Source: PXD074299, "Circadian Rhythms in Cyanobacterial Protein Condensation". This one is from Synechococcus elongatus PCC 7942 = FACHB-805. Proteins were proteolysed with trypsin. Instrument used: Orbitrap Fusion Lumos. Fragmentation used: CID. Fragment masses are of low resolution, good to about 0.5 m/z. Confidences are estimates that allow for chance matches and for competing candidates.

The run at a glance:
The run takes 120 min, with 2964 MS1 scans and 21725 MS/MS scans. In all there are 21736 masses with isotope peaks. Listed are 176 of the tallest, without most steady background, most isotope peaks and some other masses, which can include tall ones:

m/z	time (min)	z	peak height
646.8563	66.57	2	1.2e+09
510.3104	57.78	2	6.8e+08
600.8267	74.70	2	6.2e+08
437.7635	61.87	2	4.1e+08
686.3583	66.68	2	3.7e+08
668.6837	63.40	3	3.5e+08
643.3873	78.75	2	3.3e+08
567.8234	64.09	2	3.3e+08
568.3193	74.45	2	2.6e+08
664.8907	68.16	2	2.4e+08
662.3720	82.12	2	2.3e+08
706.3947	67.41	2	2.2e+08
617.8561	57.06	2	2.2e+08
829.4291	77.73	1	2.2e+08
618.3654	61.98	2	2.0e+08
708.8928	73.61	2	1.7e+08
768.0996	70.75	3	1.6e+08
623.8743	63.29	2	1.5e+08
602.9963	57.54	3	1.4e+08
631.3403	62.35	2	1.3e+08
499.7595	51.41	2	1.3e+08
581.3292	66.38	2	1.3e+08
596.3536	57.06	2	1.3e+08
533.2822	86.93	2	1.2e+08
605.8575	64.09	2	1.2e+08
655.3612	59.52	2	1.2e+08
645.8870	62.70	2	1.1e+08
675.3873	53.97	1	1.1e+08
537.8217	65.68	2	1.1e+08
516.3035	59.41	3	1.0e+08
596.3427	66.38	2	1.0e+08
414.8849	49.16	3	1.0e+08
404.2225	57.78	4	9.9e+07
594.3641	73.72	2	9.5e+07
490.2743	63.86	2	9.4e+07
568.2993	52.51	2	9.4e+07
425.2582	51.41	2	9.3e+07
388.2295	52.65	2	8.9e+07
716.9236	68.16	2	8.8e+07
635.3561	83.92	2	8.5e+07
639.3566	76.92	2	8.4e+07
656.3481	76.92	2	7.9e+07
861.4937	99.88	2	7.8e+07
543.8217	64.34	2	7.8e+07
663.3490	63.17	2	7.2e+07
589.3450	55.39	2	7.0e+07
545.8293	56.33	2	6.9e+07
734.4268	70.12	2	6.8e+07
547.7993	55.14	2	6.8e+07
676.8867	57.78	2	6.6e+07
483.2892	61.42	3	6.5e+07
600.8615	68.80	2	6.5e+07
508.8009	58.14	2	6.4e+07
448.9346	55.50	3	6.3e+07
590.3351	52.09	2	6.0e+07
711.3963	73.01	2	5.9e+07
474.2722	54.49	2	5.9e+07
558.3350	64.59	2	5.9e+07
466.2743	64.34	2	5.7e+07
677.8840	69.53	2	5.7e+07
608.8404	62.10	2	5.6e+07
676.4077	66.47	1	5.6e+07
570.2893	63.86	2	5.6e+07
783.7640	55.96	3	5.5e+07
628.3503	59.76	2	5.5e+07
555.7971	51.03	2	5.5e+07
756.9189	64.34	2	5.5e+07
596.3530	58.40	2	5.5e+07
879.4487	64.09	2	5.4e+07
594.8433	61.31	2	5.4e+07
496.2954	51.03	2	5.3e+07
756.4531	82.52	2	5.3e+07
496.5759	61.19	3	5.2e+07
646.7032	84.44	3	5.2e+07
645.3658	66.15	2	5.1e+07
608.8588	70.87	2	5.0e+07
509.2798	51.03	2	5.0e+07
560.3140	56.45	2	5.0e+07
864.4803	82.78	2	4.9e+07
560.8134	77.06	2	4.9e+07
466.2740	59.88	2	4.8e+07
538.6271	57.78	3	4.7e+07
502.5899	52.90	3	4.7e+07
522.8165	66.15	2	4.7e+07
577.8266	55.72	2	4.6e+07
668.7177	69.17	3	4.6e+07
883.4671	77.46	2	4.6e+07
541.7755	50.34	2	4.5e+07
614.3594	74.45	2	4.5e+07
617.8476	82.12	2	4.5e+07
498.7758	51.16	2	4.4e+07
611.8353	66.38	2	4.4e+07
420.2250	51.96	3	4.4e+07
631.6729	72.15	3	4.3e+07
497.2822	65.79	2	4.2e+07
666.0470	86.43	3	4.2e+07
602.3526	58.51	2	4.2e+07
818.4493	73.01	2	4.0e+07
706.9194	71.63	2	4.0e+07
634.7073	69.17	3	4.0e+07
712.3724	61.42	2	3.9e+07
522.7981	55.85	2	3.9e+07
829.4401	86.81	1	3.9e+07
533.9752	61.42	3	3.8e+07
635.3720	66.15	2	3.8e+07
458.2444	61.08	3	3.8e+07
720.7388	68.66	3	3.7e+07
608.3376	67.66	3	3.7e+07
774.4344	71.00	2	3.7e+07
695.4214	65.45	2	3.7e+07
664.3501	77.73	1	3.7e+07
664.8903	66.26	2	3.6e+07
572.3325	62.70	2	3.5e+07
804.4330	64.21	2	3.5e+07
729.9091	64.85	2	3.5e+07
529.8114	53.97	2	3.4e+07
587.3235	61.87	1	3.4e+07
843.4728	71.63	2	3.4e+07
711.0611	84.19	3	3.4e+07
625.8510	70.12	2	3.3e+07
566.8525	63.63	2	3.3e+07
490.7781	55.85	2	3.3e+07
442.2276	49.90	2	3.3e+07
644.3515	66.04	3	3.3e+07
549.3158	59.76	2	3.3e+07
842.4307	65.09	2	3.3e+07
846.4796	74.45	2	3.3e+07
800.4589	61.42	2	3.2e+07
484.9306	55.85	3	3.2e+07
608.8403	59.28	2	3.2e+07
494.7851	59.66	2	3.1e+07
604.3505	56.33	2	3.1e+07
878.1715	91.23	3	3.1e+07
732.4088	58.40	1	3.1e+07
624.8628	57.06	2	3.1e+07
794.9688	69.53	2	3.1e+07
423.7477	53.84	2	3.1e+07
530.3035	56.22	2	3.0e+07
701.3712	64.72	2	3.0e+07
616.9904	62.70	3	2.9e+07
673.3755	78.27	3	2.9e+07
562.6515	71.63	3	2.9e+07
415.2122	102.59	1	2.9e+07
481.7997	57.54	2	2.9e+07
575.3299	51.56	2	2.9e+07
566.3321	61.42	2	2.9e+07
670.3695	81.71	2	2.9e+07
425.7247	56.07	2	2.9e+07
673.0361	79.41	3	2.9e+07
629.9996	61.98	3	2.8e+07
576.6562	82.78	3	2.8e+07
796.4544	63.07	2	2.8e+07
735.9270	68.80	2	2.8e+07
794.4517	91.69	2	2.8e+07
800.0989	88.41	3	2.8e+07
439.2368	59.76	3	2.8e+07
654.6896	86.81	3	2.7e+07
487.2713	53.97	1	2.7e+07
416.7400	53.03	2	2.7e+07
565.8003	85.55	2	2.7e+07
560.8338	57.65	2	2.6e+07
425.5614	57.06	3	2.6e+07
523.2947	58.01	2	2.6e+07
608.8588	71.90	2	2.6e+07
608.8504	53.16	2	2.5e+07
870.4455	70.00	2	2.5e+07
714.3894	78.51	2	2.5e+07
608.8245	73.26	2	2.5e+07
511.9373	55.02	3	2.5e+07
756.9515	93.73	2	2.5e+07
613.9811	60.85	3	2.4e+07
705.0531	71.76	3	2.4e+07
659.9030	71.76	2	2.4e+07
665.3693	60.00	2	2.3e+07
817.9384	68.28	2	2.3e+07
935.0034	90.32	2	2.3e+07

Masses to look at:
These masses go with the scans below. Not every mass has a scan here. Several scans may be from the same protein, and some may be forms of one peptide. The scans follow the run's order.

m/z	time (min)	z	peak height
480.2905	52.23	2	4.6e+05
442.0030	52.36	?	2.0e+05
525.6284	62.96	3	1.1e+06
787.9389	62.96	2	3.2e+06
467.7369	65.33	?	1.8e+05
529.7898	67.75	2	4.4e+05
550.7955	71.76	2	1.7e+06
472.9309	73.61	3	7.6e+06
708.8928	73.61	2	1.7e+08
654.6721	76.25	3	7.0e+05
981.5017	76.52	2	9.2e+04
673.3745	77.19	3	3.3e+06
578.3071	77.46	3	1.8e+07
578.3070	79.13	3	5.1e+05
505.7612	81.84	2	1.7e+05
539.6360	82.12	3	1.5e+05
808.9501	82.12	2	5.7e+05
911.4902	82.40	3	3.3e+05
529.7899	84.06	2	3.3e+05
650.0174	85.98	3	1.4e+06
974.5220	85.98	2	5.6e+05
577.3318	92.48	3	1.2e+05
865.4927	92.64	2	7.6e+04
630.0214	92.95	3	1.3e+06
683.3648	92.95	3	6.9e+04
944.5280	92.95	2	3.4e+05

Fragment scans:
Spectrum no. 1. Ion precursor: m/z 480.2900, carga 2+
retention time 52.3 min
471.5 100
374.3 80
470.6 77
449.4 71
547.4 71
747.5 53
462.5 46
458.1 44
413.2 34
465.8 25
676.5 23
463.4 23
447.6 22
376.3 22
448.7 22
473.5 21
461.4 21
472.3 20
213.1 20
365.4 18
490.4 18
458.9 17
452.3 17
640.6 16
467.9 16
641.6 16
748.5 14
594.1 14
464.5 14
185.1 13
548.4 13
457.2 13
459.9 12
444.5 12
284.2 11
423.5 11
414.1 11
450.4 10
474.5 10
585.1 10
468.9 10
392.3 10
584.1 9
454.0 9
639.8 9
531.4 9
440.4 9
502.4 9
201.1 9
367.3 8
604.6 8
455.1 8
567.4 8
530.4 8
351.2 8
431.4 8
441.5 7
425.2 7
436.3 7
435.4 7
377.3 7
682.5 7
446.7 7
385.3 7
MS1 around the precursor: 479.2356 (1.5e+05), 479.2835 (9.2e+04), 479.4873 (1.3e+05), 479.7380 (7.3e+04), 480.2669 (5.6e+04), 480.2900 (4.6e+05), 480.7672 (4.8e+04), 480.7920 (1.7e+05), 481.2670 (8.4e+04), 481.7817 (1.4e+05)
Hits:
#1 LVAEGNK[TMT6plex]	secure
From: C-phycocyanin beta subunit (cpcB1, P06539) (or a close relative)
Labelled peaks: y1 +K[TMT6plex] at 376.3; y2 +N at 490.4; y3 +G at 547.4; y4 +E at 676.5; y5 +A at 747.5; y5(2+) at 374.3; b2 +LV at 213.1; b3 +A at 284.2; b4 +E at 413.2; y3-17 at 530.4; b5-18 at 452.3; a4 at 385.3; parent-18(2+) at 471.5; y1 iso1 at 377.3; b4 iso1 at 414.1; y3 iso1 at 548.4; y5 iso1 at 748.5

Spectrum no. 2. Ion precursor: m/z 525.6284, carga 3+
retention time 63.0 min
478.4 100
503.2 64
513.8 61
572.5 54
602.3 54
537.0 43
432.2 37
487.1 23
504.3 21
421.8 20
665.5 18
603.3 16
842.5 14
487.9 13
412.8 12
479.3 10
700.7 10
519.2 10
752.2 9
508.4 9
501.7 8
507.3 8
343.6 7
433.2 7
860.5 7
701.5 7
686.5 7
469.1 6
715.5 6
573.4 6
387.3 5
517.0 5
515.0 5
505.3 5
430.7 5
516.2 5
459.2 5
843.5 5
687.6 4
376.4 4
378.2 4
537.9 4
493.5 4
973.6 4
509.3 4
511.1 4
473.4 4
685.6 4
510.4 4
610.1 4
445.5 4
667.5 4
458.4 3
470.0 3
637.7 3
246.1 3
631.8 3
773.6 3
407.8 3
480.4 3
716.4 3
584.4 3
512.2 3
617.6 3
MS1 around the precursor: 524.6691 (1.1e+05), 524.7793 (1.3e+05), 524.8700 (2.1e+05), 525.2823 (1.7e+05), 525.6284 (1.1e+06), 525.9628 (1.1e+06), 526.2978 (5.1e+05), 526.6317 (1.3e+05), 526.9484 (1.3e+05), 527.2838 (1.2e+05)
Hits:
#1 [TMT6plex]-ITGNASSIVAN[Deamidated]AAR	probable
From: C-phycocyanin beta subunit (cpcB1, P06539) (or a close relative)
Labelled peaks: y2 +AR at 246.1; y4 +N[Deamidated]A at 432.2; y5 +A at 503.2; y6 +V at 602.3; y7 +I at 715.5; b5 at 686.5; b7 +SS at 860.5; b7(2+) at 430.7; b8 +I at 973.6; b8(2+) at 487.1; b9(2+) +V at 537.0; b10(2+) +A at 572.5; b12(2+) +N[Deamidated]A at 665.5; b13(2+) +A at 700.7; b7-18 at 842.5; b7-18(2+) at 421.8; b8-18(2+) at 478.4; a3 at 473.4; y4 iso1 at 433.2; y5 iso1 at 504.3; y6 iso1 at 603.3; y7 iso1 at 716.4

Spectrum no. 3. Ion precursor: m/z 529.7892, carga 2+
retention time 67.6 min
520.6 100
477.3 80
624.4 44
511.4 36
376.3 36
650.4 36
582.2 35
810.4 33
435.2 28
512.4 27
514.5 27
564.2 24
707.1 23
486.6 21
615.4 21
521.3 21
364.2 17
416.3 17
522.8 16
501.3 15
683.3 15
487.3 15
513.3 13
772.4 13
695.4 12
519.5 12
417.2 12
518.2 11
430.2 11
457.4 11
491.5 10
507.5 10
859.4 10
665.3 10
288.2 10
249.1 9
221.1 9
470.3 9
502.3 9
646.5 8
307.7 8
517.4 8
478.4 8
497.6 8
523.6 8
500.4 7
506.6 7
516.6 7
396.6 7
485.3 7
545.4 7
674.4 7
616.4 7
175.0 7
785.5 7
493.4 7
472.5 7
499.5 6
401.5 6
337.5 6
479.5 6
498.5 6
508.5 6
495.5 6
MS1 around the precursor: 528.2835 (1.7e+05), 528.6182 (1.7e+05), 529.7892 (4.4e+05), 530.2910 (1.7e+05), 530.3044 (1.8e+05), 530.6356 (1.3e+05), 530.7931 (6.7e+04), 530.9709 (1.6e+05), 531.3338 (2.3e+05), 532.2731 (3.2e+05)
Hits:
#1 TFDAFTK[TMT6plex]	secure
From: C-phycocyanin beta subunit (cpcB1, P06539) (or a close relative)
Labelled peaks: y1 +K[TMT6plex] at 376.3; y2 +T at 477.3; y3 +F at 624.4; y4 +A at 695.4; y5 +D at 810.4; b2 +TF at 249.1; b3 +D at 364.2; b4 +A at 435.2; b5 +F at 582.2; b6 +T at 683.3; b5-18 at 564.2; b6-18 at 665.3; a2 at 221.1; parent-18(2+) at 520.6; y2 iso1 at 478.4

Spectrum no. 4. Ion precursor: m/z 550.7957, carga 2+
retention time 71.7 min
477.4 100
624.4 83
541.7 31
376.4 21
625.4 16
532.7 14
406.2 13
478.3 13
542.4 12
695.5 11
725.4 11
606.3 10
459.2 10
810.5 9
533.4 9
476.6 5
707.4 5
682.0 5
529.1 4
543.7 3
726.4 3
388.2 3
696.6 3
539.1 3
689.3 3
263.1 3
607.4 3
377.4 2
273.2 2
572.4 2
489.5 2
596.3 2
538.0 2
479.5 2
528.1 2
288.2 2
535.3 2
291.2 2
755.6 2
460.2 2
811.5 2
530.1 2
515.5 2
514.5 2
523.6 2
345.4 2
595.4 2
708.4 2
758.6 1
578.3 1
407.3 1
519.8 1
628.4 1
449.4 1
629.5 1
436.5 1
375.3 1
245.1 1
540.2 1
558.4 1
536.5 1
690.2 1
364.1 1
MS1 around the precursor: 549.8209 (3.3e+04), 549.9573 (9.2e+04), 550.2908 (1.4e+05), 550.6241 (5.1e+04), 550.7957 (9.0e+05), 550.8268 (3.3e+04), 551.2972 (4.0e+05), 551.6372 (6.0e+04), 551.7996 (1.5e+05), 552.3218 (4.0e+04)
Against scan 3, the neutral mass is about 42.01 Da heavier. Recurring here: that scan's y1, y2, y4 and y5. Shifted by that mass: scan 3's b3 to 406.2, b6 to 725.4.
Hits:
#1 [Acetyl]-TFDAFTK[TMT6plex]	secure
From: C-phycocyanin beta subunit (cpcB1, P06539) (or a close relative)
Labelled peaks: y1 +K[TMT6plex] at 376.4; y2 +T at 477.4; y4 +AF at 695.5; y5 +D at 810.5; b3 +[Acetyl]-TFD at 406.2; b6 +AFT at 725.4; b2-18 at 273.2; b3-18 at 388.2; b4-18 at 459.2; b5-18 at 606.3; b6-18 at 707.4; a2 at 263.1; a5 at 596.3; y3 or b5 at 624.4; parent-18(2+) at 541.7; y1 iso1 at 377.4; b3 iso1 at 407.3; b4-18 iso1 at 460.2; y2 iso1 at 478.3; y4 iso1 at 696.6; b6-18 iso1 at 708.4; b6 iso1 at 726.4; y5 iso1 at 811.5

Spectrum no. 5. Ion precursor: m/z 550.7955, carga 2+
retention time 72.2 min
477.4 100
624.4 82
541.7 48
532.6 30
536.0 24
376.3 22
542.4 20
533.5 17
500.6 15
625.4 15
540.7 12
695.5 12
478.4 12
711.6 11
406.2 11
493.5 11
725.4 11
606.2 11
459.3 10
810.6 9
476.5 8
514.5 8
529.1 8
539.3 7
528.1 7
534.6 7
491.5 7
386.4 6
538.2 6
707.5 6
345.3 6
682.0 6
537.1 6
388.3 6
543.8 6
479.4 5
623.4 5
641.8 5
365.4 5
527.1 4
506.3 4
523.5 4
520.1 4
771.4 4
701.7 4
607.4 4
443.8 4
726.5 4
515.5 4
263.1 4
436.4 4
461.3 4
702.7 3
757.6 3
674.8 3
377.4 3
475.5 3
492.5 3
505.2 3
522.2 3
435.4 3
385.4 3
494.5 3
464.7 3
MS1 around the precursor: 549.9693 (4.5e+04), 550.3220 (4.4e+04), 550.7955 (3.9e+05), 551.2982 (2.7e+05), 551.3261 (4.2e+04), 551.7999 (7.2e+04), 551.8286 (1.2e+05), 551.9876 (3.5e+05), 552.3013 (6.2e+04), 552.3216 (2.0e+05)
Same precursor as scan 4. Recurring here: scan 4's b3, b6, y1, y2, y4 and y5.
Hits:
#1 [Acetyl]-TFDAFTK[TMT6plex]	secure
From: C-phycocyanin beta subunit (cpcB1, P06539) (or a close relative)
Labelled peaks: y1 +K[TMT6plex] at 376.3; y2 +T at 477.4; y3 +F at 624.4; y4 +A at 695.5; y5 +D at 810.6; b3 +[Acetyl]-TFD at 406.2; b6 +AFT at 725.4; b4-18 at 459.3; b5-18 at 606.2; a2 at 263.1; parent-18(2+) at 541.7; y1 iso1 at 377.4; y2 iso1 at 478.4; y3 iso1 at 625.4; b6 iso1 at 726.5

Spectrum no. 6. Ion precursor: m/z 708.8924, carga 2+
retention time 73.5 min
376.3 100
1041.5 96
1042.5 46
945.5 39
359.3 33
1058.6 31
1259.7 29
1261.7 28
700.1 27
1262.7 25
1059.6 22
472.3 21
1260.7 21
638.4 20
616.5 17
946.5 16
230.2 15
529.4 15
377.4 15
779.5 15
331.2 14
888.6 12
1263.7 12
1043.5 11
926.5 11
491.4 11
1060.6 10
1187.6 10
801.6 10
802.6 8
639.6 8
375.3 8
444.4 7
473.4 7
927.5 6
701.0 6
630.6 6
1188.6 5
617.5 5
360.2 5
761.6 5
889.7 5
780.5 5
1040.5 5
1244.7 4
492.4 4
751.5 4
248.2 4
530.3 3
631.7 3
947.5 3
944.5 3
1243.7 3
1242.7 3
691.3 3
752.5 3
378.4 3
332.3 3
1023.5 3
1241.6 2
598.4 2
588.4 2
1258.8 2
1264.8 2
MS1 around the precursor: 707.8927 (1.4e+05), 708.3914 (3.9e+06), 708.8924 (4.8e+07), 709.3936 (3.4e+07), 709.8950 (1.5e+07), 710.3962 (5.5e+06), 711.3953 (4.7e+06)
Hits:
#1 [TMT6plex]-ELGSYFDK[TMT6plex]	secure
From: C-phycocyanin beta subunit (cpcB1, P06539) (or a close relative)
Labelled peaks: y1 +K[TMT6plex] at 376.3; y2 +D at 491.4; y3 +F at 638.4; y4 +Y at 801.6; y5 +S at 888.6; y6 +G at 945.5; y7 +L at 1058.6; b1 +[TMT6plex]-E at 359.3; b2 +L at 472.3; b3 +G at 529.4; b4 +S at 616.5; b5 +Y at 779.5; b6 +F at 926.5; b7 +D at 1041.5; y7-18 at 1040.5; b4-18 at 598.4; b7-18 at 1023.5; a1 at 331.2; a2 at 444.4; a4 at 588.4; a5 at 751.5; parent-18(2+) at 700.1; b1 iso1 at 360.2; y1 iso1 at 377.4; y2 iso1 at 492.4; b3 iso1 at 530.3; b4 iso1 at 617.5; y3 iso1 at 639.6; b5 iso1 at 780.5; y5 iso1 at 889.7; y6 iso1 at 946.5; b7 iso1 at 1042.5; y7 iso1 at 1059.6

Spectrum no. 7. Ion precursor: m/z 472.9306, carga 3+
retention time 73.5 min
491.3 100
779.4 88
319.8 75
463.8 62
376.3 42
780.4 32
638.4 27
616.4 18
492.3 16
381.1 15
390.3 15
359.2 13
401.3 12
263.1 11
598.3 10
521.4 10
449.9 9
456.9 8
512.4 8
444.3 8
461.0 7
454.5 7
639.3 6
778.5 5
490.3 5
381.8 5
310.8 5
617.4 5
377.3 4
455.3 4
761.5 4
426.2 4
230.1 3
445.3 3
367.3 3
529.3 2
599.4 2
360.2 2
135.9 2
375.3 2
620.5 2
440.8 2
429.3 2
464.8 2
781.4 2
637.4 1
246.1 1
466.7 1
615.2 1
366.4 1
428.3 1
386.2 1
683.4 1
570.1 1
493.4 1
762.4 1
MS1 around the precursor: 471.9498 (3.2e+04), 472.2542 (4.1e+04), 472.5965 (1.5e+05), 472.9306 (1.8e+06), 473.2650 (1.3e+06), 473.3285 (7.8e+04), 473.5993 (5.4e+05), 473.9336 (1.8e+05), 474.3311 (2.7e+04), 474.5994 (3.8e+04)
Same neutral mass as scan 6, in a different charge state and at about the same time. Shared peaks include that scan's b1, b3, b4, b5, y1, y2 and y3.
Hits:
#1 [TMT6plex]-ELGSYFDK[TMT6plex]	secure
From: C-phycocyanin beta subunit (cpcB1, P06539) (or a close relative)
Labelled peaks: y1 +K[TMT6plex] at 376.3; y2 +D at 491.3; y3 +F at 638.4; y3(2+) at 319.8; y4(2+) +Y at 401.3; b1 +[TMT6plex]-E at 359.2; b3 +LG at 529.3; b4 +S at 616.4; b5 +Y at 779.4; b5(2+) at 390.3; b6(2+) +F at 463.8; b4-18 at 598.3; b5-18 at 761.5; b5-18(2+) at 381.1; b7-18(2+) at 512.4; a2 at 444.3; Y immonium at 135.9; b1 iso1 at 360.2; y1 iso1 at 377.3; y2 iso1 at 492.3; b4-18 iso1 at 599.4; b4 iso1 at 617.4; y3 iso1 at 639.3; b5-18 iso1 at 762.4; b5 iso1 at 780.4

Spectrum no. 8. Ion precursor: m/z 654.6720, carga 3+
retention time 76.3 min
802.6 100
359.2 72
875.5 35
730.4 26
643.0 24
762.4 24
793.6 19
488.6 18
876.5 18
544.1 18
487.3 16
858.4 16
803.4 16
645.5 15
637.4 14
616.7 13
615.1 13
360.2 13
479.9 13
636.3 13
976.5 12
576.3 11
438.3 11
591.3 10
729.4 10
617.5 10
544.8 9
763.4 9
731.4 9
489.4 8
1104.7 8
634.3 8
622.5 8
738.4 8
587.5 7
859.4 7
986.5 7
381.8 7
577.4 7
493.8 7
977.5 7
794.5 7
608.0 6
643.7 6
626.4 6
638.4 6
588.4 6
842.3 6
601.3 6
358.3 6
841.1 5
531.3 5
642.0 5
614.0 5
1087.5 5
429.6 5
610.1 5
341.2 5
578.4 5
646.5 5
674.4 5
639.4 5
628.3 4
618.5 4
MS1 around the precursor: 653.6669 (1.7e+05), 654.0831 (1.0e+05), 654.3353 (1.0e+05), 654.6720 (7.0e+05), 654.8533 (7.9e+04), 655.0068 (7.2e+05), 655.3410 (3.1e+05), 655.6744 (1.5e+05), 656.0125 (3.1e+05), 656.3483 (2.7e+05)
Hits:
#1 [TMT6plex]-FQAWLTQQDQQPSR	secure
From: Prephenate dehydratase (pheA, Q31PV8)
Labelled peaks: y3 +PSR at 359.2; y4 +Q at 487.3; y6 +DQ at 730.4; y7 +Q at 858.4; y7(2+) at 429.6; y8 +Q at 986.5; y8(2+) at 493.8; y9 +T at 1087.5; b3 +[TMT6plex]-FQA at 576.3; b4 +W at 762.4; b5 +L at 875.5; b6 +T at 976.5; b7 +Q at 1104.7; b8(2+) +Q at 616.7; b9(2+) +D at 674.4; b10(2+) +Q at 738.4; b11(2+) +Q at 802.6; y3-18 at 341.2; y9(2+) or b7-18(2+) at 544.1; y12(2+) or b10-18(2+) at 729.4; y13(2+) or b11-18(2+) at 793.6; y3 iso1 at 360.2; y6 iso1 at 731.4; b4 iso1 at 763.4; y7 iso1 at 859.4; b5 iso1 at 876.5; b6 iso1 at 977.5

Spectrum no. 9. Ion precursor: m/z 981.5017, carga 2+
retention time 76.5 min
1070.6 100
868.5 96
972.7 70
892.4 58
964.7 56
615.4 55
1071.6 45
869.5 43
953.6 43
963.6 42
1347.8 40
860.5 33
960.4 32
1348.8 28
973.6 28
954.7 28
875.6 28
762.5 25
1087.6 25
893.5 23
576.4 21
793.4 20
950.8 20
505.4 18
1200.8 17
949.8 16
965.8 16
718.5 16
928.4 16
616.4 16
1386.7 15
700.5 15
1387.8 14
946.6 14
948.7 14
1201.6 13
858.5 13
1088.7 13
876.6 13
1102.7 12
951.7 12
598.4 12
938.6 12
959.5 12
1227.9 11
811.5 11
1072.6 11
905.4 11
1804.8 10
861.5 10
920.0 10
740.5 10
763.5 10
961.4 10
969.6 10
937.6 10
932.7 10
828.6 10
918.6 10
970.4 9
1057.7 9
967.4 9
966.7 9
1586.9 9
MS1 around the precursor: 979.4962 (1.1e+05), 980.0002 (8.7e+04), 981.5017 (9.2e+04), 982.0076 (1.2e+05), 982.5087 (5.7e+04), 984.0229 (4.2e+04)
The same neutral mass as scan 8, in a different charge state and at about the same time. Shared peaks include scan 8's b3, b4, b5 and y9.
Hits:
#1 [TMT6plex]-FQAWLTQQDQQPSR	secure
From: Prephenate dehydratase (pheA, Q31PV8)
Labelled peaks: y5 at 615.4; y9 at 1087.6; y10 +L at 1200.8; y11 +W at 1386.7; y13(2+) +QA at 793.4; b2 +[TMT6plex]-FQ at 505.4; b3 +A at 576.4; b4 +W at 762.5; b5 +L at 875.6; b9 at 1347.8; y5-17 at 598.4; y8-17 at 969.6; b6-17 at 959.5; b11-17 at 1586.9; b5-17 or y7 at 858.5; parent-18(2+) at 972.7; y5 iso1 at 616.4; b4 iso1 at 763.5; b5 iso1 at 876.6; y9 iso1 at 1088.7; y10 iso1 at 1201.6; b9 iso1 at 1348.8; y11 iso1 at 1387.8

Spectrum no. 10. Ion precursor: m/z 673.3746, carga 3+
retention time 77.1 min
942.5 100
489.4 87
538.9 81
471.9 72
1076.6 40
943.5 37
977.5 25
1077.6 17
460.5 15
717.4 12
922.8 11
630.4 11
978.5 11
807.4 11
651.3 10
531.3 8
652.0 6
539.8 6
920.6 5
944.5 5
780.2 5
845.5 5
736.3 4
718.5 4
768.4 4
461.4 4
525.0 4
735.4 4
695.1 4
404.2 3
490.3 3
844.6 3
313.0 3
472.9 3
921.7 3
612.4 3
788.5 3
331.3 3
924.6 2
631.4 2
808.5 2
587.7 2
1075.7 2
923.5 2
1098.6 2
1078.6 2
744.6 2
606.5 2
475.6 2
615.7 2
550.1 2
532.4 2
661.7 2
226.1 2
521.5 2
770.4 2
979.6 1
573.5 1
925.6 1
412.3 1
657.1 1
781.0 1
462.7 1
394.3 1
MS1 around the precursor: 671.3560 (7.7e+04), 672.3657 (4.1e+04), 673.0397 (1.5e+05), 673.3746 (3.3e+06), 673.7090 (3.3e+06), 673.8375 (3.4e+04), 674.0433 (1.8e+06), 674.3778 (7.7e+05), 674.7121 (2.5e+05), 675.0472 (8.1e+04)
Hits:
#1 [TMT6plex]-ETYLALGVPGASVAEGVR	secure
From: C-phycocyanin beta subunit (cpcB1, P06539) (or a close relative)
Labelled peaks: y5 at 531.3; y6 +V at 630.4; y7 +S at 717.4; y8 +A at 788.5; y9 +G at 845.5; y10 +P at 942.5; y10(2+) at 471.9; y12 +GV at 1098.6; y13(2+) +L at 606.5; b5 at 807.4; b6 +L at 920.6; b7 +G at 977.5; b7(2+) at 489.4; b8 +V at 1076.6; b8(2+) at 538.9; b11(2+) +PGA at 651.3; b12(2+) +S at 695.1; b13(2+) +V at 744.6; b15(2+) +AE at 844.6; b17(2+) +GV at 922.8; y6-18 at 612.4; b13-18(2+) at 735.4; y5 iso1 at 532.4; y6 iso1 at 631.4; b5 iso1 at 808.5; b6 iso1 at 921.7; y10 iso1 at 943.5; b7 iso1 at 978.5; b8 iso1 at 1077.6

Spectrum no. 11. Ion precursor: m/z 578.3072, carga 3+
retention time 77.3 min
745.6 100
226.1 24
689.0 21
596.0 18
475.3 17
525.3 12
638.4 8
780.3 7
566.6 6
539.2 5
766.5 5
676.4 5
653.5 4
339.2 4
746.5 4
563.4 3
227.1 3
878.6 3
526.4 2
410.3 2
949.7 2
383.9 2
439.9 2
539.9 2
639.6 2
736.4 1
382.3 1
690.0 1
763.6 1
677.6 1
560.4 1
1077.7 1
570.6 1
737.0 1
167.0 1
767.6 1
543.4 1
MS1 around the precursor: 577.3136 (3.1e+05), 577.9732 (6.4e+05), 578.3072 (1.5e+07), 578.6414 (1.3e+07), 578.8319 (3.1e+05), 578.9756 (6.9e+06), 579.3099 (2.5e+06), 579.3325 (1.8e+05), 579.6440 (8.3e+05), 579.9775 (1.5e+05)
Hits:
#1 [TMT6plex]-GEFLSDAQLDALS[Dehydrated]R	probable
From: C-phycocyanin beta subunit (cpcB1, P06539) (or a close relative)
Labelled peaks: b3 +[TMT6plex]-GEF at 563.4; b4 +L at 676.4; b6 +SD at 878.6; b7 +A at 949.7; b7(2+) at 475.3; b8 +Q at 1077.7; b8(2+) at 539.2; b9(2+) +L at 596.0; b10(2+) +D at 653.5; b11(2+) +A at 689.0; b12(2+) +L at 745.6; b13(2+) +S[Dehydrated] at 780.3; y2-18 at 226.1; y3-18 at 339.2; y4-18 at 410.3; y5-18 at 525.3; y6-18 at 638.4; y7-18 at 766.5; y5-18 iso1 at 526.4; b4 iso1 at 677.6; y7-18 iso1 at 767.6

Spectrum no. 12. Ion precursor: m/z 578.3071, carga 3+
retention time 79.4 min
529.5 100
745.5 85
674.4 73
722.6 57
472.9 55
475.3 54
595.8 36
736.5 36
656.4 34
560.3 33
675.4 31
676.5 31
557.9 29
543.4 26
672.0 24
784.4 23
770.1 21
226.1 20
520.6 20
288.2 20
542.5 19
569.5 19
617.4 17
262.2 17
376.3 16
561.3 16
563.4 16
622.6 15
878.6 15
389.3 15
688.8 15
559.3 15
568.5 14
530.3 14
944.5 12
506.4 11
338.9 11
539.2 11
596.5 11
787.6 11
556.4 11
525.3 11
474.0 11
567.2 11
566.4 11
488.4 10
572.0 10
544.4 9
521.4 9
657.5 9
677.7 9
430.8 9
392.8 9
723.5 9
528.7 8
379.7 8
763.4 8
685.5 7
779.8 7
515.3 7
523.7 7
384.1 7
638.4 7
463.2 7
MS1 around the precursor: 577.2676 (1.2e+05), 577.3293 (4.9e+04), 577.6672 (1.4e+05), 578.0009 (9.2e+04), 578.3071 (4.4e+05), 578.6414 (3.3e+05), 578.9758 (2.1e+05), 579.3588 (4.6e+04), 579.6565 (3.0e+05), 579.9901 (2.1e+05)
Hits: unknown

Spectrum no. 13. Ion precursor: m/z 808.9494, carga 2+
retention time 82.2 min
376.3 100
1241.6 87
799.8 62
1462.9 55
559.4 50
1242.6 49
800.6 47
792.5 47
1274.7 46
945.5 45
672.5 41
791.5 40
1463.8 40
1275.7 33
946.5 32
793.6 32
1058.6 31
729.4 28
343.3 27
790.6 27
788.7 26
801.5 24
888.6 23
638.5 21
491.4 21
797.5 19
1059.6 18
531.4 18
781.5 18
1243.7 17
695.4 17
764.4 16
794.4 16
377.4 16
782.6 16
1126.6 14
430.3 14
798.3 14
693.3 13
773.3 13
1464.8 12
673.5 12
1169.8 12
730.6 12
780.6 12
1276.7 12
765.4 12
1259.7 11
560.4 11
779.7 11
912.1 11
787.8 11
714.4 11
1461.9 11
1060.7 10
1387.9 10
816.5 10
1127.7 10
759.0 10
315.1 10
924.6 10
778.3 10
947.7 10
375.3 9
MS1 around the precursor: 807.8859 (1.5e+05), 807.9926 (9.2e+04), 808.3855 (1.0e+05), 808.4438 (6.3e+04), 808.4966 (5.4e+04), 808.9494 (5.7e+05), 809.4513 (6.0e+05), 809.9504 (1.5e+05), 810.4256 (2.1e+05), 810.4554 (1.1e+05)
Relative to scan 6, this peptide measures about 200.11 Da heavier. Shared peaks include that scan's y1, y2, y3, y4, y5, y6 and y7. Shifted by that mass: scan 6's b1 to 559.4 (b3 here), b2 to 672.5 (b4 here), b3 to 729.4 (b5 here), b4 to 816.5 (b6 here), b6 to 1126.6 (b8 here).
Hits:
#1 [TMT6plex]-ISELGSYFDK[TMT6plex]	secure
From: C-phycocyanin beta subunit (cpcB1, P06539) (or a close relative)
Labelled peaks: y1 +K[TMT6plex] at 376.3; y2 +D at 491.4; y3 +F at 638.5; y4 +Y at 801.5; y5 +S at 888.6; y6 +G at 945.5; y7 +L at 1058.6; y9 +SE at 1274.7; b1 +[TMT6plex]-I at 343.3; b2 +S at 430.3; b3 +E at 559.4; b4 +L at 672.5; b5 +G at 729.4; b6 +S at 816.5; b8 +YF at 1126.6; b9 +D at 1241.6; a3 at 531.4; parent-18(2+) at 799.8; y1 iso1 at 377.4; b3 iso1 at 560.4; b4 iso1 at 673.5; y6 iso1 at 946.5; y7 iso1 at 1059.6; b8 iso1 at 1127.7; b9 iso1 at 1242.6; y9 iso1 at 1275.7

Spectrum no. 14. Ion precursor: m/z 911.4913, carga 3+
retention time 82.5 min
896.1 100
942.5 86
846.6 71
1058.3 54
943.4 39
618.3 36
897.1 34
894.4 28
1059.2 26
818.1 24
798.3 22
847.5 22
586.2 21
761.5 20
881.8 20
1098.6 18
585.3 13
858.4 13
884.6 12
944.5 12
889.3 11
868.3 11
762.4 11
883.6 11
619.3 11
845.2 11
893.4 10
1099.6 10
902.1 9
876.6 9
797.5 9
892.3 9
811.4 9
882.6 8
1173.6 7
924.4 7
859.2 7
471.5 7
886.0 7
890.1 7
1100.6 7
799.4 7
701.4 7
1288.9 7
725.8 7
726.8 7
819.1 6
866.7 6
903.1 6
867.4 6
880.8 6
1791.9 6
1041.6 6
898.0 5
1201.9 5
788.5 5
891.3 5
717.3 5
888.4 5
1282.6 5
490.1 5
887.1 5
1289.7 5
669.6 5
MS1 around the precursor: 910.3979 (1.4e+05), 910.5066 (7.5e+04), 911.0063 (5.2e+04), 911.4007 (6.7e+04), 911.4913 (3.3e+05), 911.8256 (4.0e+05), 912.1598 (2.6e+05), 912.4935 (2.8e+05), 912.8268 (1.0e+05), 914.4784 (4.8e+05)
Against scan 10, the neutral mass is about 714.35 Da heavier. Recurring here: scan 10's y7, y9, y10 and y12. Shifted by that mass, divided by the ion's charge: that scan's b7(2+) to 846.6 (b13(2+) here), b8(2+) to 896.1 (b14(2+) here), b15(2+) to 1201.9 (b21(2+) here).
Hits:
#1 [TMT6plex]-C[Carbamidomethyl]LN[Deamidated]GLRETYLALGVPGASVAEGVR	secure
From: C-phycocyanin beta subunit (cpcB1, P06539) (or a close relative)
Labelled peaks: y7 at 717.3; y9 +GA at 845.2; y10 +P at 942.5; y11 +V at 1041.6; y12 +G at 1098.6; y14 +AL at 1282.6; y21(2+) at 1058.3; b3 +[TMT6plex]-C[Carbamidomethyl]LN[Deamidated] at 618.3; b9(2+) at 669.6; b10(2+) +L at 725.8; b11(2+) +A at 761.5; b12(2+) +L at 818.1; b13(2+) +G at 846.6; b14(2+) +V at 896.1; b21(2+) at 1201.9; y10-18 at 924.4; y18-18(2+) at 886.0; b3 iso1 at 619.3; y10 iso1 at 943.4; y12 iso1 at 1099.6

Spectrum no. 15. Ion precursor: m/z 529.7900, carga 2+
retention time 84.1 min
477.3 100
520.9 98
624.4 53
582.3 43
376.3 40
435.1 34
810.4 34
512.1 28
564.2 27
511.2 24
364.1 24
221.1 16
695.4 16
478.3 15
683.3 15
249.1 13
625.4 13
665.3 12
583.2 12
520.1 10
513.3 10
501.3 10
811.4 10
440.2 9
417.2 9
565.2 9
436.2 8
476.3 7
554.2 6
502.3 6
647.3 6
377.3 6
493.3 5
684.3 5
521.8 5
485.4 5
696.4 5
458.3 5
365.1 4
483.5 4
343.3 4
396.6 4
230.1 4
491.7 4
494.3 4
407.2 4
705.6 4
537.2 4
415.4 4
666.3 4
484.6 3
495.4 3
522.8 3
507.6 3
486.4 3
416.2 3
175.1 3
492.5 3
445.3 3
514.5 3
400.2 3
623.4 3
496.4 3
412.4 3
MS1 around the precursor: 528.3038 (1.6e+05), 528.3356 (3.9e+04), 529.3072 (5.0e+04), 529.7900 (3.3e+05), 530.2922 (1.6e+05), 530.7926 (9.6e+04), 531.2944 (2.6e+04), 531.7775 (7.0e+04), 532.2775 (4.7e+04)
Same precursor as scan 3, but 17 min later. Shared peaks include that scan's b4, b5, b6, y1, y2, y3, y4 and y5.
Hits:
#1 TFDAFTK[TMT6plex]	secure
From: C-phycocyanin beta subunit (cpcB1, P06539) (or a close relative)
Labelled peaks: y1 +K[TMT6plex] at 376.3; y2 +T at 477.3; y3 +F at 624.4; y4 +A at 695.4; y5 +D at 810.4; b2 +TF at 249.1; b3 +D at 364.1; b4 +A at 435.1; b5 +F at 582.3; b6 +T at 683.3; b4-18 at 417.2; b5-18 at 564.2; b6-18 at 665.3; a2 at 221.1; a4 at 407.2; a5 at 554.2; parent-18(2+) at 520.9; b3 iso1 at 365.1; y1 iso1 at 377.3; b4 iso1 at 436.2; y2 iso1 at 478.3; b5-18 iso1 at 565.2; b5 iso1 at 583.2; y3 iso1 at 625.4; b6-18 iso1 at 666.3; b6 iso1 at 684.3; y4 iso1 at 696.4; y5 iso1 at 811.4

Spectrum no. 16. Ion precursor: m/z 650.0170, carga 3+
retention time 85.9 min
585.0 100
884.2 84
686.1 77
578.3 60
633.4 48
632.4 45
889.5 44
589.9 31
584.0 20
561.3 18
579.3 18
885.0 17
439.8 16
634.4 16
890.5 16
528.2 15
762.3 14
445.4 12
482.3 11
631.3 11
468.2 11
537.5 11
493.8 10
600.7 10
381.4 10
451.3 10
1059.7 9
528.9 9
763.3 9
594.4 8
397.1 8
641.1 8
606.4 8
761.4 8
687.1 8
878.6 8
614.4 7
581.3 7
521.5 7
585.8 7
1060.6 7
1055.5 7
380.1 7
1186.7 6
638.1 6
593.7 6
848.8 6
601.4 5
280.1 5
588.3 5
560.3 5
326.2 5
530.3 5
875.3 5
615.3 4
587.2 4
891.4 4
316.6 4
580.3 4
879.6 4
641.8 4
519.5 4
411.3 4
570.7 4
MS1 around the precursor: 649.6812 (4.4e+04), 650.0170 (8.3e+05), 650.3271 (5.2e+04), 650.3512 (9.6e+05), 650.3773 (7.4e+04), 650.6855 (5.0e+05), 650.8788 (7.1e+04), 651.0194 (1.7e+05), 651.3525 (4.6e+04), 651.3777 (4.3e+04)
Hits:
#1 [TMT6plex]-ALFAEQPSLIAPGGNAY	probable
From: C-phycocyanin beta subunit (cpcB1, P06539)
Labelled peaks: y6 at 578.3; y8 +IA at 762.3; y11 +PSL at 1059.7; b3 +[TMT6plex]-ALF at 561.3; b4 +A at 632.4; b5 +E at 761.4; b5(2+) at 381.4; b6 +Q at 889.5; b6(2+) at 445.4; b7(2+) +P at 493.8; b8(2+) +S at 537.5; b9 +L at 1186.7; b11(2+) +IA at 686.1; b16(2+) at 884.2; y6-18 at 560.3; y7-18 at 631.3; b4-18 at 614.4; b8-18 at 1055.5; b9-18(2+) at 585.0; y6 iso1 at 579.3; y8 iso1 at 763.3; b6 iso1 at 890.5; y11 iso1 at 1060.6

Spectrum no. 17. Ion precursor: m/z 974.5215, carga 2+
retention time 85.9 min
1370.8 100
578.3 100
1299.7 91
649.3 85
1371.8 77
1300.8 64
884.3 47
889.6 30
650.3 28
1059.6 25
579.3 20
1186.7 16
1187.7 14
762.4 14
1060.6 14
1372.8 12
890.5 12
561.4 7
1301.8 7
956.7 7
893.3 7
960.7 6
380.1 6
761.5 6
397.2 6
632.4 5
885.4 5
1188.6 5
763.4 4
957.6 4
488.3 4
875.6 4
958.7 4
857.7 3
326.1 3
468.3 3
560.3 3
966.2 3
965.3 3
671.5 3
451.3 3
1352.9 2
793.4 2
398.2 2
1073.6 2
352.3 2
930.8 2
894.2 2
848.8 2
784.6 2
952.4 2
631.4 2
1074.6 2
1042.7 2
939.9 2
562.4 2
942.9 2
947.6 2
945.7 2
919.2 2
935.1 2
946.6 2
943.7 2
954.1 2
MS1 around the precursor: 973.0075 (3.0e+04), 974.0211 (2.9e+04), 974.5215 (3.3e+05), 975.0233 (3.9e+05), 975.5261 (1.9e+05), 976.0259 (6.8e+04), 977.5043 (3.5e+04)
The same neutral mass as scan 16, in a different charge state and at about the same time. The peaks in common include that scan's b3, b4, b5, b6, b9, y6, y8 and y11.
Hits:
#1 [TMT6plex]-ALFAEQPSLIAPGGNAY	secure
From: C-phycocyanin beta subunit (cpcB1, P06539)
Labelled peaks: y6 at 578.3; y7 +A at 649.3; y8 +I at 762.4; y9 +L at 875.6; y11 +PS at 1059.6; b3 +[TMT6plex]-ALF at 561.4; b4 +A at 632.4; b5 +E at 761.5; b6 +Q at 889.6; b8 +PS at 1073.6; b9 +L at 1186.7; b10 +I at 1299.7; b11 +A at 1370.8; y6-18 at 560.3; y7-18 at 631.4; b11-18 at 1352.9; b3 iso1 at 562.4; y6 iso1 at 579.3; y7 iso1 at 650.3; y8 iso1 at 763.4; b6 iso1 at 890.5; y11 iso1 at 1060.6; b10 iso1 at 1300.8; b11 iso1 at 1371.8

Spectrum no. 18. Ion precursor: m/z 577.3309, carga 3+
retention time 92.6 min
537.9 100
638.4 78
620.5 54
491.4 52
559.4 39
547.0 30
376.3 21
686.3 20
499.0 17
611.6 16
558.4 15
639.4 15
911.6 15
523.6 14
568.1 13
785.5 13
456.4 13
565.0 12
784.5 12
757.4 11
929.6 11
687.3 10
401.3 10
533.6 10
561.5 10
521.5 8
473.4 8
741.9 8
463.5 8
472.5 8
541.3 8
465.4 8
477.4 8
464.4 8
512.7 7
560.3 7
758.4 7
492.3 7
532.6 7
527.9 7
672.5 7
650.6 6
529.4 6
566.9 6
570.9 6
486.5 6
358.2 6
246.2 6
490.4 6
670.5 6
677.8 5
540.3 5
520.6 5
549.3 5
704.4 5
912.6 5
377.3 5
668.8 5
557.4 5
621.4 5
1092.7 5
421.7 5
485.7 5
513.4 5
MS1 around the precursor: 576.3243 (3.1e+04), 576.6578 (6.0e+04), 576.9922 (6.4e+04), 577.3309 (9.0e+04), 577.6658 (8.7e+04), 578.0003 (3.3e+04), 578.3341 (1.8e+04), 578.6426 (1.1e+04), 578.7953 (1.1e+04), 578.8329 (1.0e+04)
Against scan 13, this peptide measures about 113.09 Da heavier. The peaks in common include scan 13's y1, y2 and y3. Shifted by that mass: scan 13's b3 to 672.5 (b4 here), b4 to 785.5 (b5 here), b6 to 929.6 (b7 here).
Hits:
#1 [TMT6plex]-IISELGSYFDK[TMT6plex]	secure
From: C-phycocyanin beta subunit (cpcB1, P06539) (or a close relative)
Labelled peaks: y1 +K[TMT6plex] at 376.3; y2 +D at 491.4; y2(2+) at 246.2; y3 +F at 638.4; y4(2+) +Y at 401.3; b4 at 672.5; b5 +L at 785.5; b7 +GS at 929.6; b8 +Y at 1092.7; b8(2+) at 547.0; b9(2+) +F at 620.5; y4-17 at 784.5; b7-18 at 911.6; b8-18(2+) at 537.9; b9-18(2+) at 611.6; b2 or b7-18(2+) at 456.4; y6(2+) or y2-18 at 473.4; y1 iso1 at 377.3; y2 iso1 at 492.3; y3 iso1 at 639.4; b7-18 iso1 at 912.6

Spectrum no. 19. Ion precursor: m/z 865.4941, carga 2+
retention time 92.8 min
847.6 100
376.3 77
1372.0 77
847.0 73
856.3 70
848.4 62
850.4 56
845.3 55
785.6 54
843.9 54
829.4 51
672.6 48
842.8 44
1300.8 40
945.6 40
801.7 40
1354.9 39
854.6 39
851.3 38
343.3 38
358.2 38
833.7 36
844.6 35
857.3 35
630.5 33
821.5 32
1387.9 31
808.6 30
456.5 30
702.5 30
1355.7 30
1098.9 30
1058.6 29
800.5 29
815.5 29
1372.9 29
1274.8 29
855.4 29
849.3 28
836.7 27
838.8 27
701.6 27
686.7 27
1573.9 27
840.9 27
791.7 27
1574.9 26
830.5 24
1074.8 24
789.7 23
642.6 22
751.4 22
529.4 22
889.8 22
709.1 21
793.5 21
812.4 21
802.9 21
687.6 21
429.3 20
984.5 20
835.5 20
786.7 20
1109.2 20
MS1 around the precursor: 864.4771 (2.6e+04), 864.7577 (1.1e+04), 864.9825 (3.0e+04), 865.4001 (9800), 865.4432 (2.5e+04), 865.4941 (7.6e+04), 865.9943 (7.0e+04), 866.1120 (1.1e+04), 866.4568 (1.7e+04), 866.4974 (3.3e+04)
The same neutral mass as scan 18, at another charge and at about the same time. Shared peaks include scan 18's b4, b5 and y1.
Hits:
#1 [TMT6plex]-IISELGSYFDK[TMT6plex]	secure
From: C-phycocyanin beta subunit (cpcB1, P06539) (or a close relative)
Labelled peaks: y1 +K[TMT6plex] at 376.3; y4 +YFD at 801.7; y6 +GS at 945.6; y7 +L at 1058.6; y9 +SE at 1274.8; y10 +I at 1387.9; b1 +[TMT6plex]-I at 343.3; b2 +I at 456.5; b4 +SE at 672.6; b5 +L at 785.6; b6 +G at 842.8; b10 at 1354.9; b8-18 at 1074.8; parent-18(2+) at 856.3; b5 iso1 at 786.7; y4 iso1 at 802.9; b10 iso1 at 1355.7

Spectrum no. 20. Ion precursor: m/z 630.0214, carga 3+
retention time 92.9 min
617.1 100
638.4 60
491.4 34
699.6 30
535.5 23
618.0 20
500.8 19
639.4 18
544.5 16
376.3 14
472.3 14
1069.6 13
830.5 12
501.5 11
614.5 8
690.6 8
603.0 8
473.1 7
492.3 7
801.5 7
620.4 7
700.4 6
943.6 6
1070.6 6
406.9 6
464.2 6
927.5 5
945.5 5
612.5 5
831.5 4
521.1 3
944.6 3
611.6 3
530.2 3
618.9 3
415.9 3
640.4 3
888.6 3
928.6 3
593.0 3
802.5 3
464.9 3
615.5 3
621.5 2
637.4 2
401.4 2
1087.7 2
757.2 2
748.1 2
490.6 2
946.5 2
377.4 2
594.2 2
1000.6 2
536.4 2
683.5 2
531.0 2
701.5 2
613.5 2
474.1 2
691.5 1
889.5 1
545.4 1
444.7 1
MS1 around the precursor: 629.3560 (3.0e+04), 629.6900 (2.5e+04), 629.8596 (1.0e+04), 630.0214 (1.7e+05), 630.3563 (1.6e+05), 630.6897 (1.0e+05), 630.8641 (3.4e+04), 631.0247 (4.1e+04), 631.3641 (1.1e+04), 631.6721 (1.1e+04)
Against scan 19, this peptide measures about 158.07 Da heavier. Recurring here: scan 19's y1, y4 and y6. Shifted by that mass: scan 19's b2 to 614.5 (b4 here), b4 to 830.5 (b6 here), b5 to 943.6 (b7 here), b6 to 1000.6 (b8 here).
Hits:
#1 [TMT6plex]-SAIISELGSYFDK[TMT6plex]	secure
From: C-phycocyanin beta subunit (cpcB1, P06539) (or a close relative)
Labelled peaks: y1 +K[TMT6plex] at 376.3; y2 +D at 491.4; y3 +F at 638.4; y4 +Y at 801.5; y5 +S at 888.6; y6 +G at 945.5; b4 at 614.5; b6 +SE at 830.5; b6(2+) at 415.9; b7 +L at 943.6; b7(2+) at 472.3; b8 +G at 1000.6; b8(2+) at 500.8; b9 +S at 1087.7; b9(2+) at 544.5; b11(2+) +YF at 699.6; y3-18 at 620.4; y6-18 at 927.5; b9-18 at 1069.6; b9-18(2+) at 535.5; b10-18(2+) at 617.1; y1 iso1 at 377.4; y2 iso1 at 492.3; b4 iso1 at 615.5; y3 iso1 at 639.4; y4 iso1 at 802.5; b6 iso1 at 831.5; y5 iso1 at 889.5; y6-18 iso1 at 928.6; b7 iso1 at 944.6; y6 iso1 at 946.5; b9-18 iso1 at 1070.6

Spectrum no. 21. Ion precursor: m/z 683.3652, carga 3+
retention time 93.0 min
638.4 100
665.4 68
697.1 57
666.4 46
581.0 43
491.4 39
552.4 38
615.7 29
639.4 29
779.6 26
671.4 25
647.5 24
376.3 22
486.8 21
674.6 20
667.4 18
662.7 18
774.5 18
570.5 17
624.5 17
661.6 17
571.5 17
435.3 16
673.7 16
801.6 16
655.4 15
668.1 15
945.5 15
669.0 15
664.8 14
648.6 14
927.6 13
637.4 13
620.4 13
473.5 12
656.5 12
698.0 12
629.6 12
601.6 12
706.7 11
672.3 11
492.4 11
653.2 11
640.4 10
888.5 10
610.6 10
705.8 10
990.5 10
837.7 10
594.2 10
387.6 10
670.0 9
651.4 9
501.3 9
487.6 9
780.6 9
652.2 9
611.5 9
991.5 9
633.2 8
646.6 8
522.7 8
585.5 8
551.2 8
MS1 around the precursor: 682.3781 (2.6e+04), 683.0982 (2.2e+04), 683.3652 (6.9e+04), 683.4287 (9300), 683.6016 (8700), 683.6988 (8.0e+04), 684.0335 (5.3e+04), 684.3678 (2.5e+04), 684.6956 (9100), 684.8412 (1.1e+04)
Relative to scan 20, this peptide measures about 160.03 Da heavier. The two peak together, so the shorter may have broken off the longer in the ion source. Shared peaks include scan 20's y1, y2, y3, y4, y5 and y6. Moved by the same mass, divided by the ion's charge: scan 20's b4 to 774.5 (b5 here), b6 to 990.5 (b7 here), b7(2+) to 552.4 (b8(2+) here), b8(2+) to 581.0 (b9(2+) here), b9(2+) to 624.5 (b10(2+) here).
Hits:
#1 [TMT6plex]-C[Carbamidomethyl]SAIISELGSYFDK[TMT6plex]	secure
From: C-phycocyanin beta subunit (cpcB1, P06539) (or a close relative)
Labelled peaks: y1 +K[TMT6plex] at 376.3; y2 +D at 491.4; y3 +F at 638.4; y4 +Y at 801.6; y5 +S at 888.5; y6 +G at 945.5; b5 at 774.5; b7 +SE at 990.5; b8(2+) +L at 552.4; b9(2+) +G at 581.0; b10(2+) +S at 624.5; b12(2+) +YF at 779.6; y6-18 at 927.6; y8-18(2+) at 585.5; b11-18(2+) at 697.1; y2 iso1 at 492.4; y3 iso1 at 639.4

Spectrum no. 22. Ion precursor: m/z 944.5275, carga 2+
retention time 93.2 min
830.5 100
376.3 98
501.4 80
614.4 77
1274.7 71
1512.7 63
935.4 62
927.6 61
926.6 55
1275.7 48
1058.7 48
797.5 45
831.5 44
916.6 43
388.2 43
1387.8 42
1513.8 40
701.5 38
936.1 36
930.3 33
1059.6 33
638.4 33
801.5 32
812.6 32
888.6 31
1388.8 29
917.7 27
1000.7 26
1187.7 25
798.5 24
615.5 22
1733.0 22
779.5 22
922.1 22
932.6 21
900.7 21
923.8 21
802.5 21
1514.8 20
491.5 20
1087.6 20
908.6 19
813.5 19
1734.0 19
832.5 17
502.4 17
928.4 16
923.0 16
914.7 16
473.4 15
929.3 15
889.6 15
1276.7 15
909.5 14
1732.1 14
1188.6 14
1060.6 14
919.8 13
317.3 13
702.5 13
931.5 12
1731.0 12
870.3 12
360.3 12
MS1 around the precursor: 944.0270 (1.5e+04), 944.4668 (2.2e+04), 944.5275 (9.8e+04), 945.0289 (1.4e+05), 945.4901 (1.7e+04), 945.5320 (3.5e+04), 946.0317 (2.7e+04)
Same neutral mass as scan 20, at another charge and at about the same time. The peaks in common include scan 20's b6, b8, b9, y1, y2, y3, y4 and y5.
Hits:
#1 [TMT6plex]-SAIISELGSYFDK[TMT6plex]	secure
From: C-phycocyanin beta subunit (cpcB1, P06539) (or a close relative)
Labelled peaks: y1 +K[TMT6plex] at 376.3; y2 +D at 491.5; y3 +F at 638.4; y4 +Y at 801.5; y5 +S at 888.6; y7 +LG at 1058.7; y8 +E at 1187.7; y9 +S at 1274.7; y10 +I at 1387.8; b1 +[TMT6plex]-S at 317.3; b2 +A at 388.2; b3 +I at 501.4; b4 +I at 614.4; b5 +S at 701.5; b6 +E at 830.5; b8 +LG at 1000.7; b9 +S at 1087.6; b12 +YFD at 1512.7; a2 at 360.3; parent-18(2+) at 935.4; b3 iso1 at 502.4; b4 iso1 at 615.5; b5 iso1 at 702.5; y4 iso1 at 802.5; b6 iso1 at 831.5; y5 iso1 at 889.6; y7 iso1 at 1059.6; y8 iso1 at 1188.6; y9 iso1 at 1275.7; y10 iso1 at 1388.8; b12 iso1 at 1513.8

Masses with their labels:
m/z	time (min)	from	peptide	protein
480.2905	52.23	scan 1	LVAEGNK[TMT6plex]	cpcB1 (or a close relative)
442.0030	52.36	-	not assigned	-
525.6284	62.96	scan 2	[TMT6plex]-ITGNASSIVAN[Deamidated]AAR	cpcB1 (or a close relative)
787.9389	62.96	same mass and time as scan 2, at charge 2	[TMT6plex]-ITGNASSIVAN[Deamidated]AAR	cpcB1 (or a close relative)
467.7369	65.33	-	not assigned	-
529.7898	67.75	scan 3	TFDAFTK[TMT6plex]	cpcB1 (or a close relative)
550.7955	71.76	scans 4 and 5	[Acetyl]-TFDAFTK[TMT6plex]	cpcB1 (or a close relative)
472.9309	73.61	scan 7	[TMT6plex]-ELGSYFDK[TMT6plex]	cpcB1 (or a close relative)
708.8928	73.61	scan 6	[TMT6plex]-ELGSYFDK[TMT6plex]	cpcB1 (or a close relative)
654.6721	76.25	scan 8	[TMT6plex]-FQAWLTQQDQQPSR	pheA
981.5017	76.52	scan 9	[TMT6plex]-FQAWLTQQDQQPSR	pheA
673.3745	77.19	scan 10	[TMT6plex]-ETYLALGVPGASVAEGVR	cpcB1 (or a close relative)
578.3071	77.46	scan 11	[TMT6plex]-GEFLSDAQLDALS[Dehydrated]R	cpcB1 (or a close relative)
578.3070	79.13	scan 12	not assigned	-
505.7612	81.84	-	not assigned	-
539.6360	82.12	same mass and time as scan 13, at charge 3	[TMT6plex]-ISELGSYFDK[TMT6plex]	cpcB1 (or a close relative)
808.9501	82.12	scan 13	[TMT6plex]-ISELGSYFDK[TMT6plex]	cpcB1 (or a close relative)
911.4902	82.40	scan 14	[TMT6plex]-C[Carbamidomethyl]LN[Deamidated]GLRETYLALGVPGASVAEGVR	cpcB1 (or a close relative)
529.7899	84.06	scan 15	TFDAFTK[TMT6plex]	cpcB1 (or a close relative)
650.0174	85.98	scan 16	[TMT6plex]-ALFAEQPSLIAPGGNAY	cpcB1
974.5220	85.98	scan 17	[TMT6plex]-ALFAEQPSLIAPGGNAY	cpcB1
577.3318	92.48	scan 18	[TMT6plex]-IISELGSYFDK[TMT6plex]	cpcB1 (or a close relative)
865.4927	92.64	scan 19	[TMT6plex]-IISELGSYFDK[TMT6plex]	cpcB1 (or a close relative)
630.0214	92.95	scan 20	[TMT6plex]-SAIISELGSYFDK[TMT6plex]	cpcB1 (or a close relative)
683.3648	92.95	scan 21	[TMT6plex]-C[Carbamidomethyl]SAIISELGSYFDK[TMT6plex]	cpcB1 (or a close relative)
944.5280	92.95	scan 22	[TMT6plex]-SAIISELGSYFDK[TMT6plex]	cpcB1 (or a close relative)

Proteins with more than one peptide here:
- Scans 1, 2, 3, 4, 5, 6, 7, 10, 11, 13, 14, 15, 16, 17, 18, 19, 20, 21 and 22: 12 peptides of C-phycocyanin beta subunit (cpcB1, P06539). These scans cover residues 2-8, 17-37, 45-75, 110-133 and 154-167 of its 173 residues. 11 of the peptides could also come from a close relative.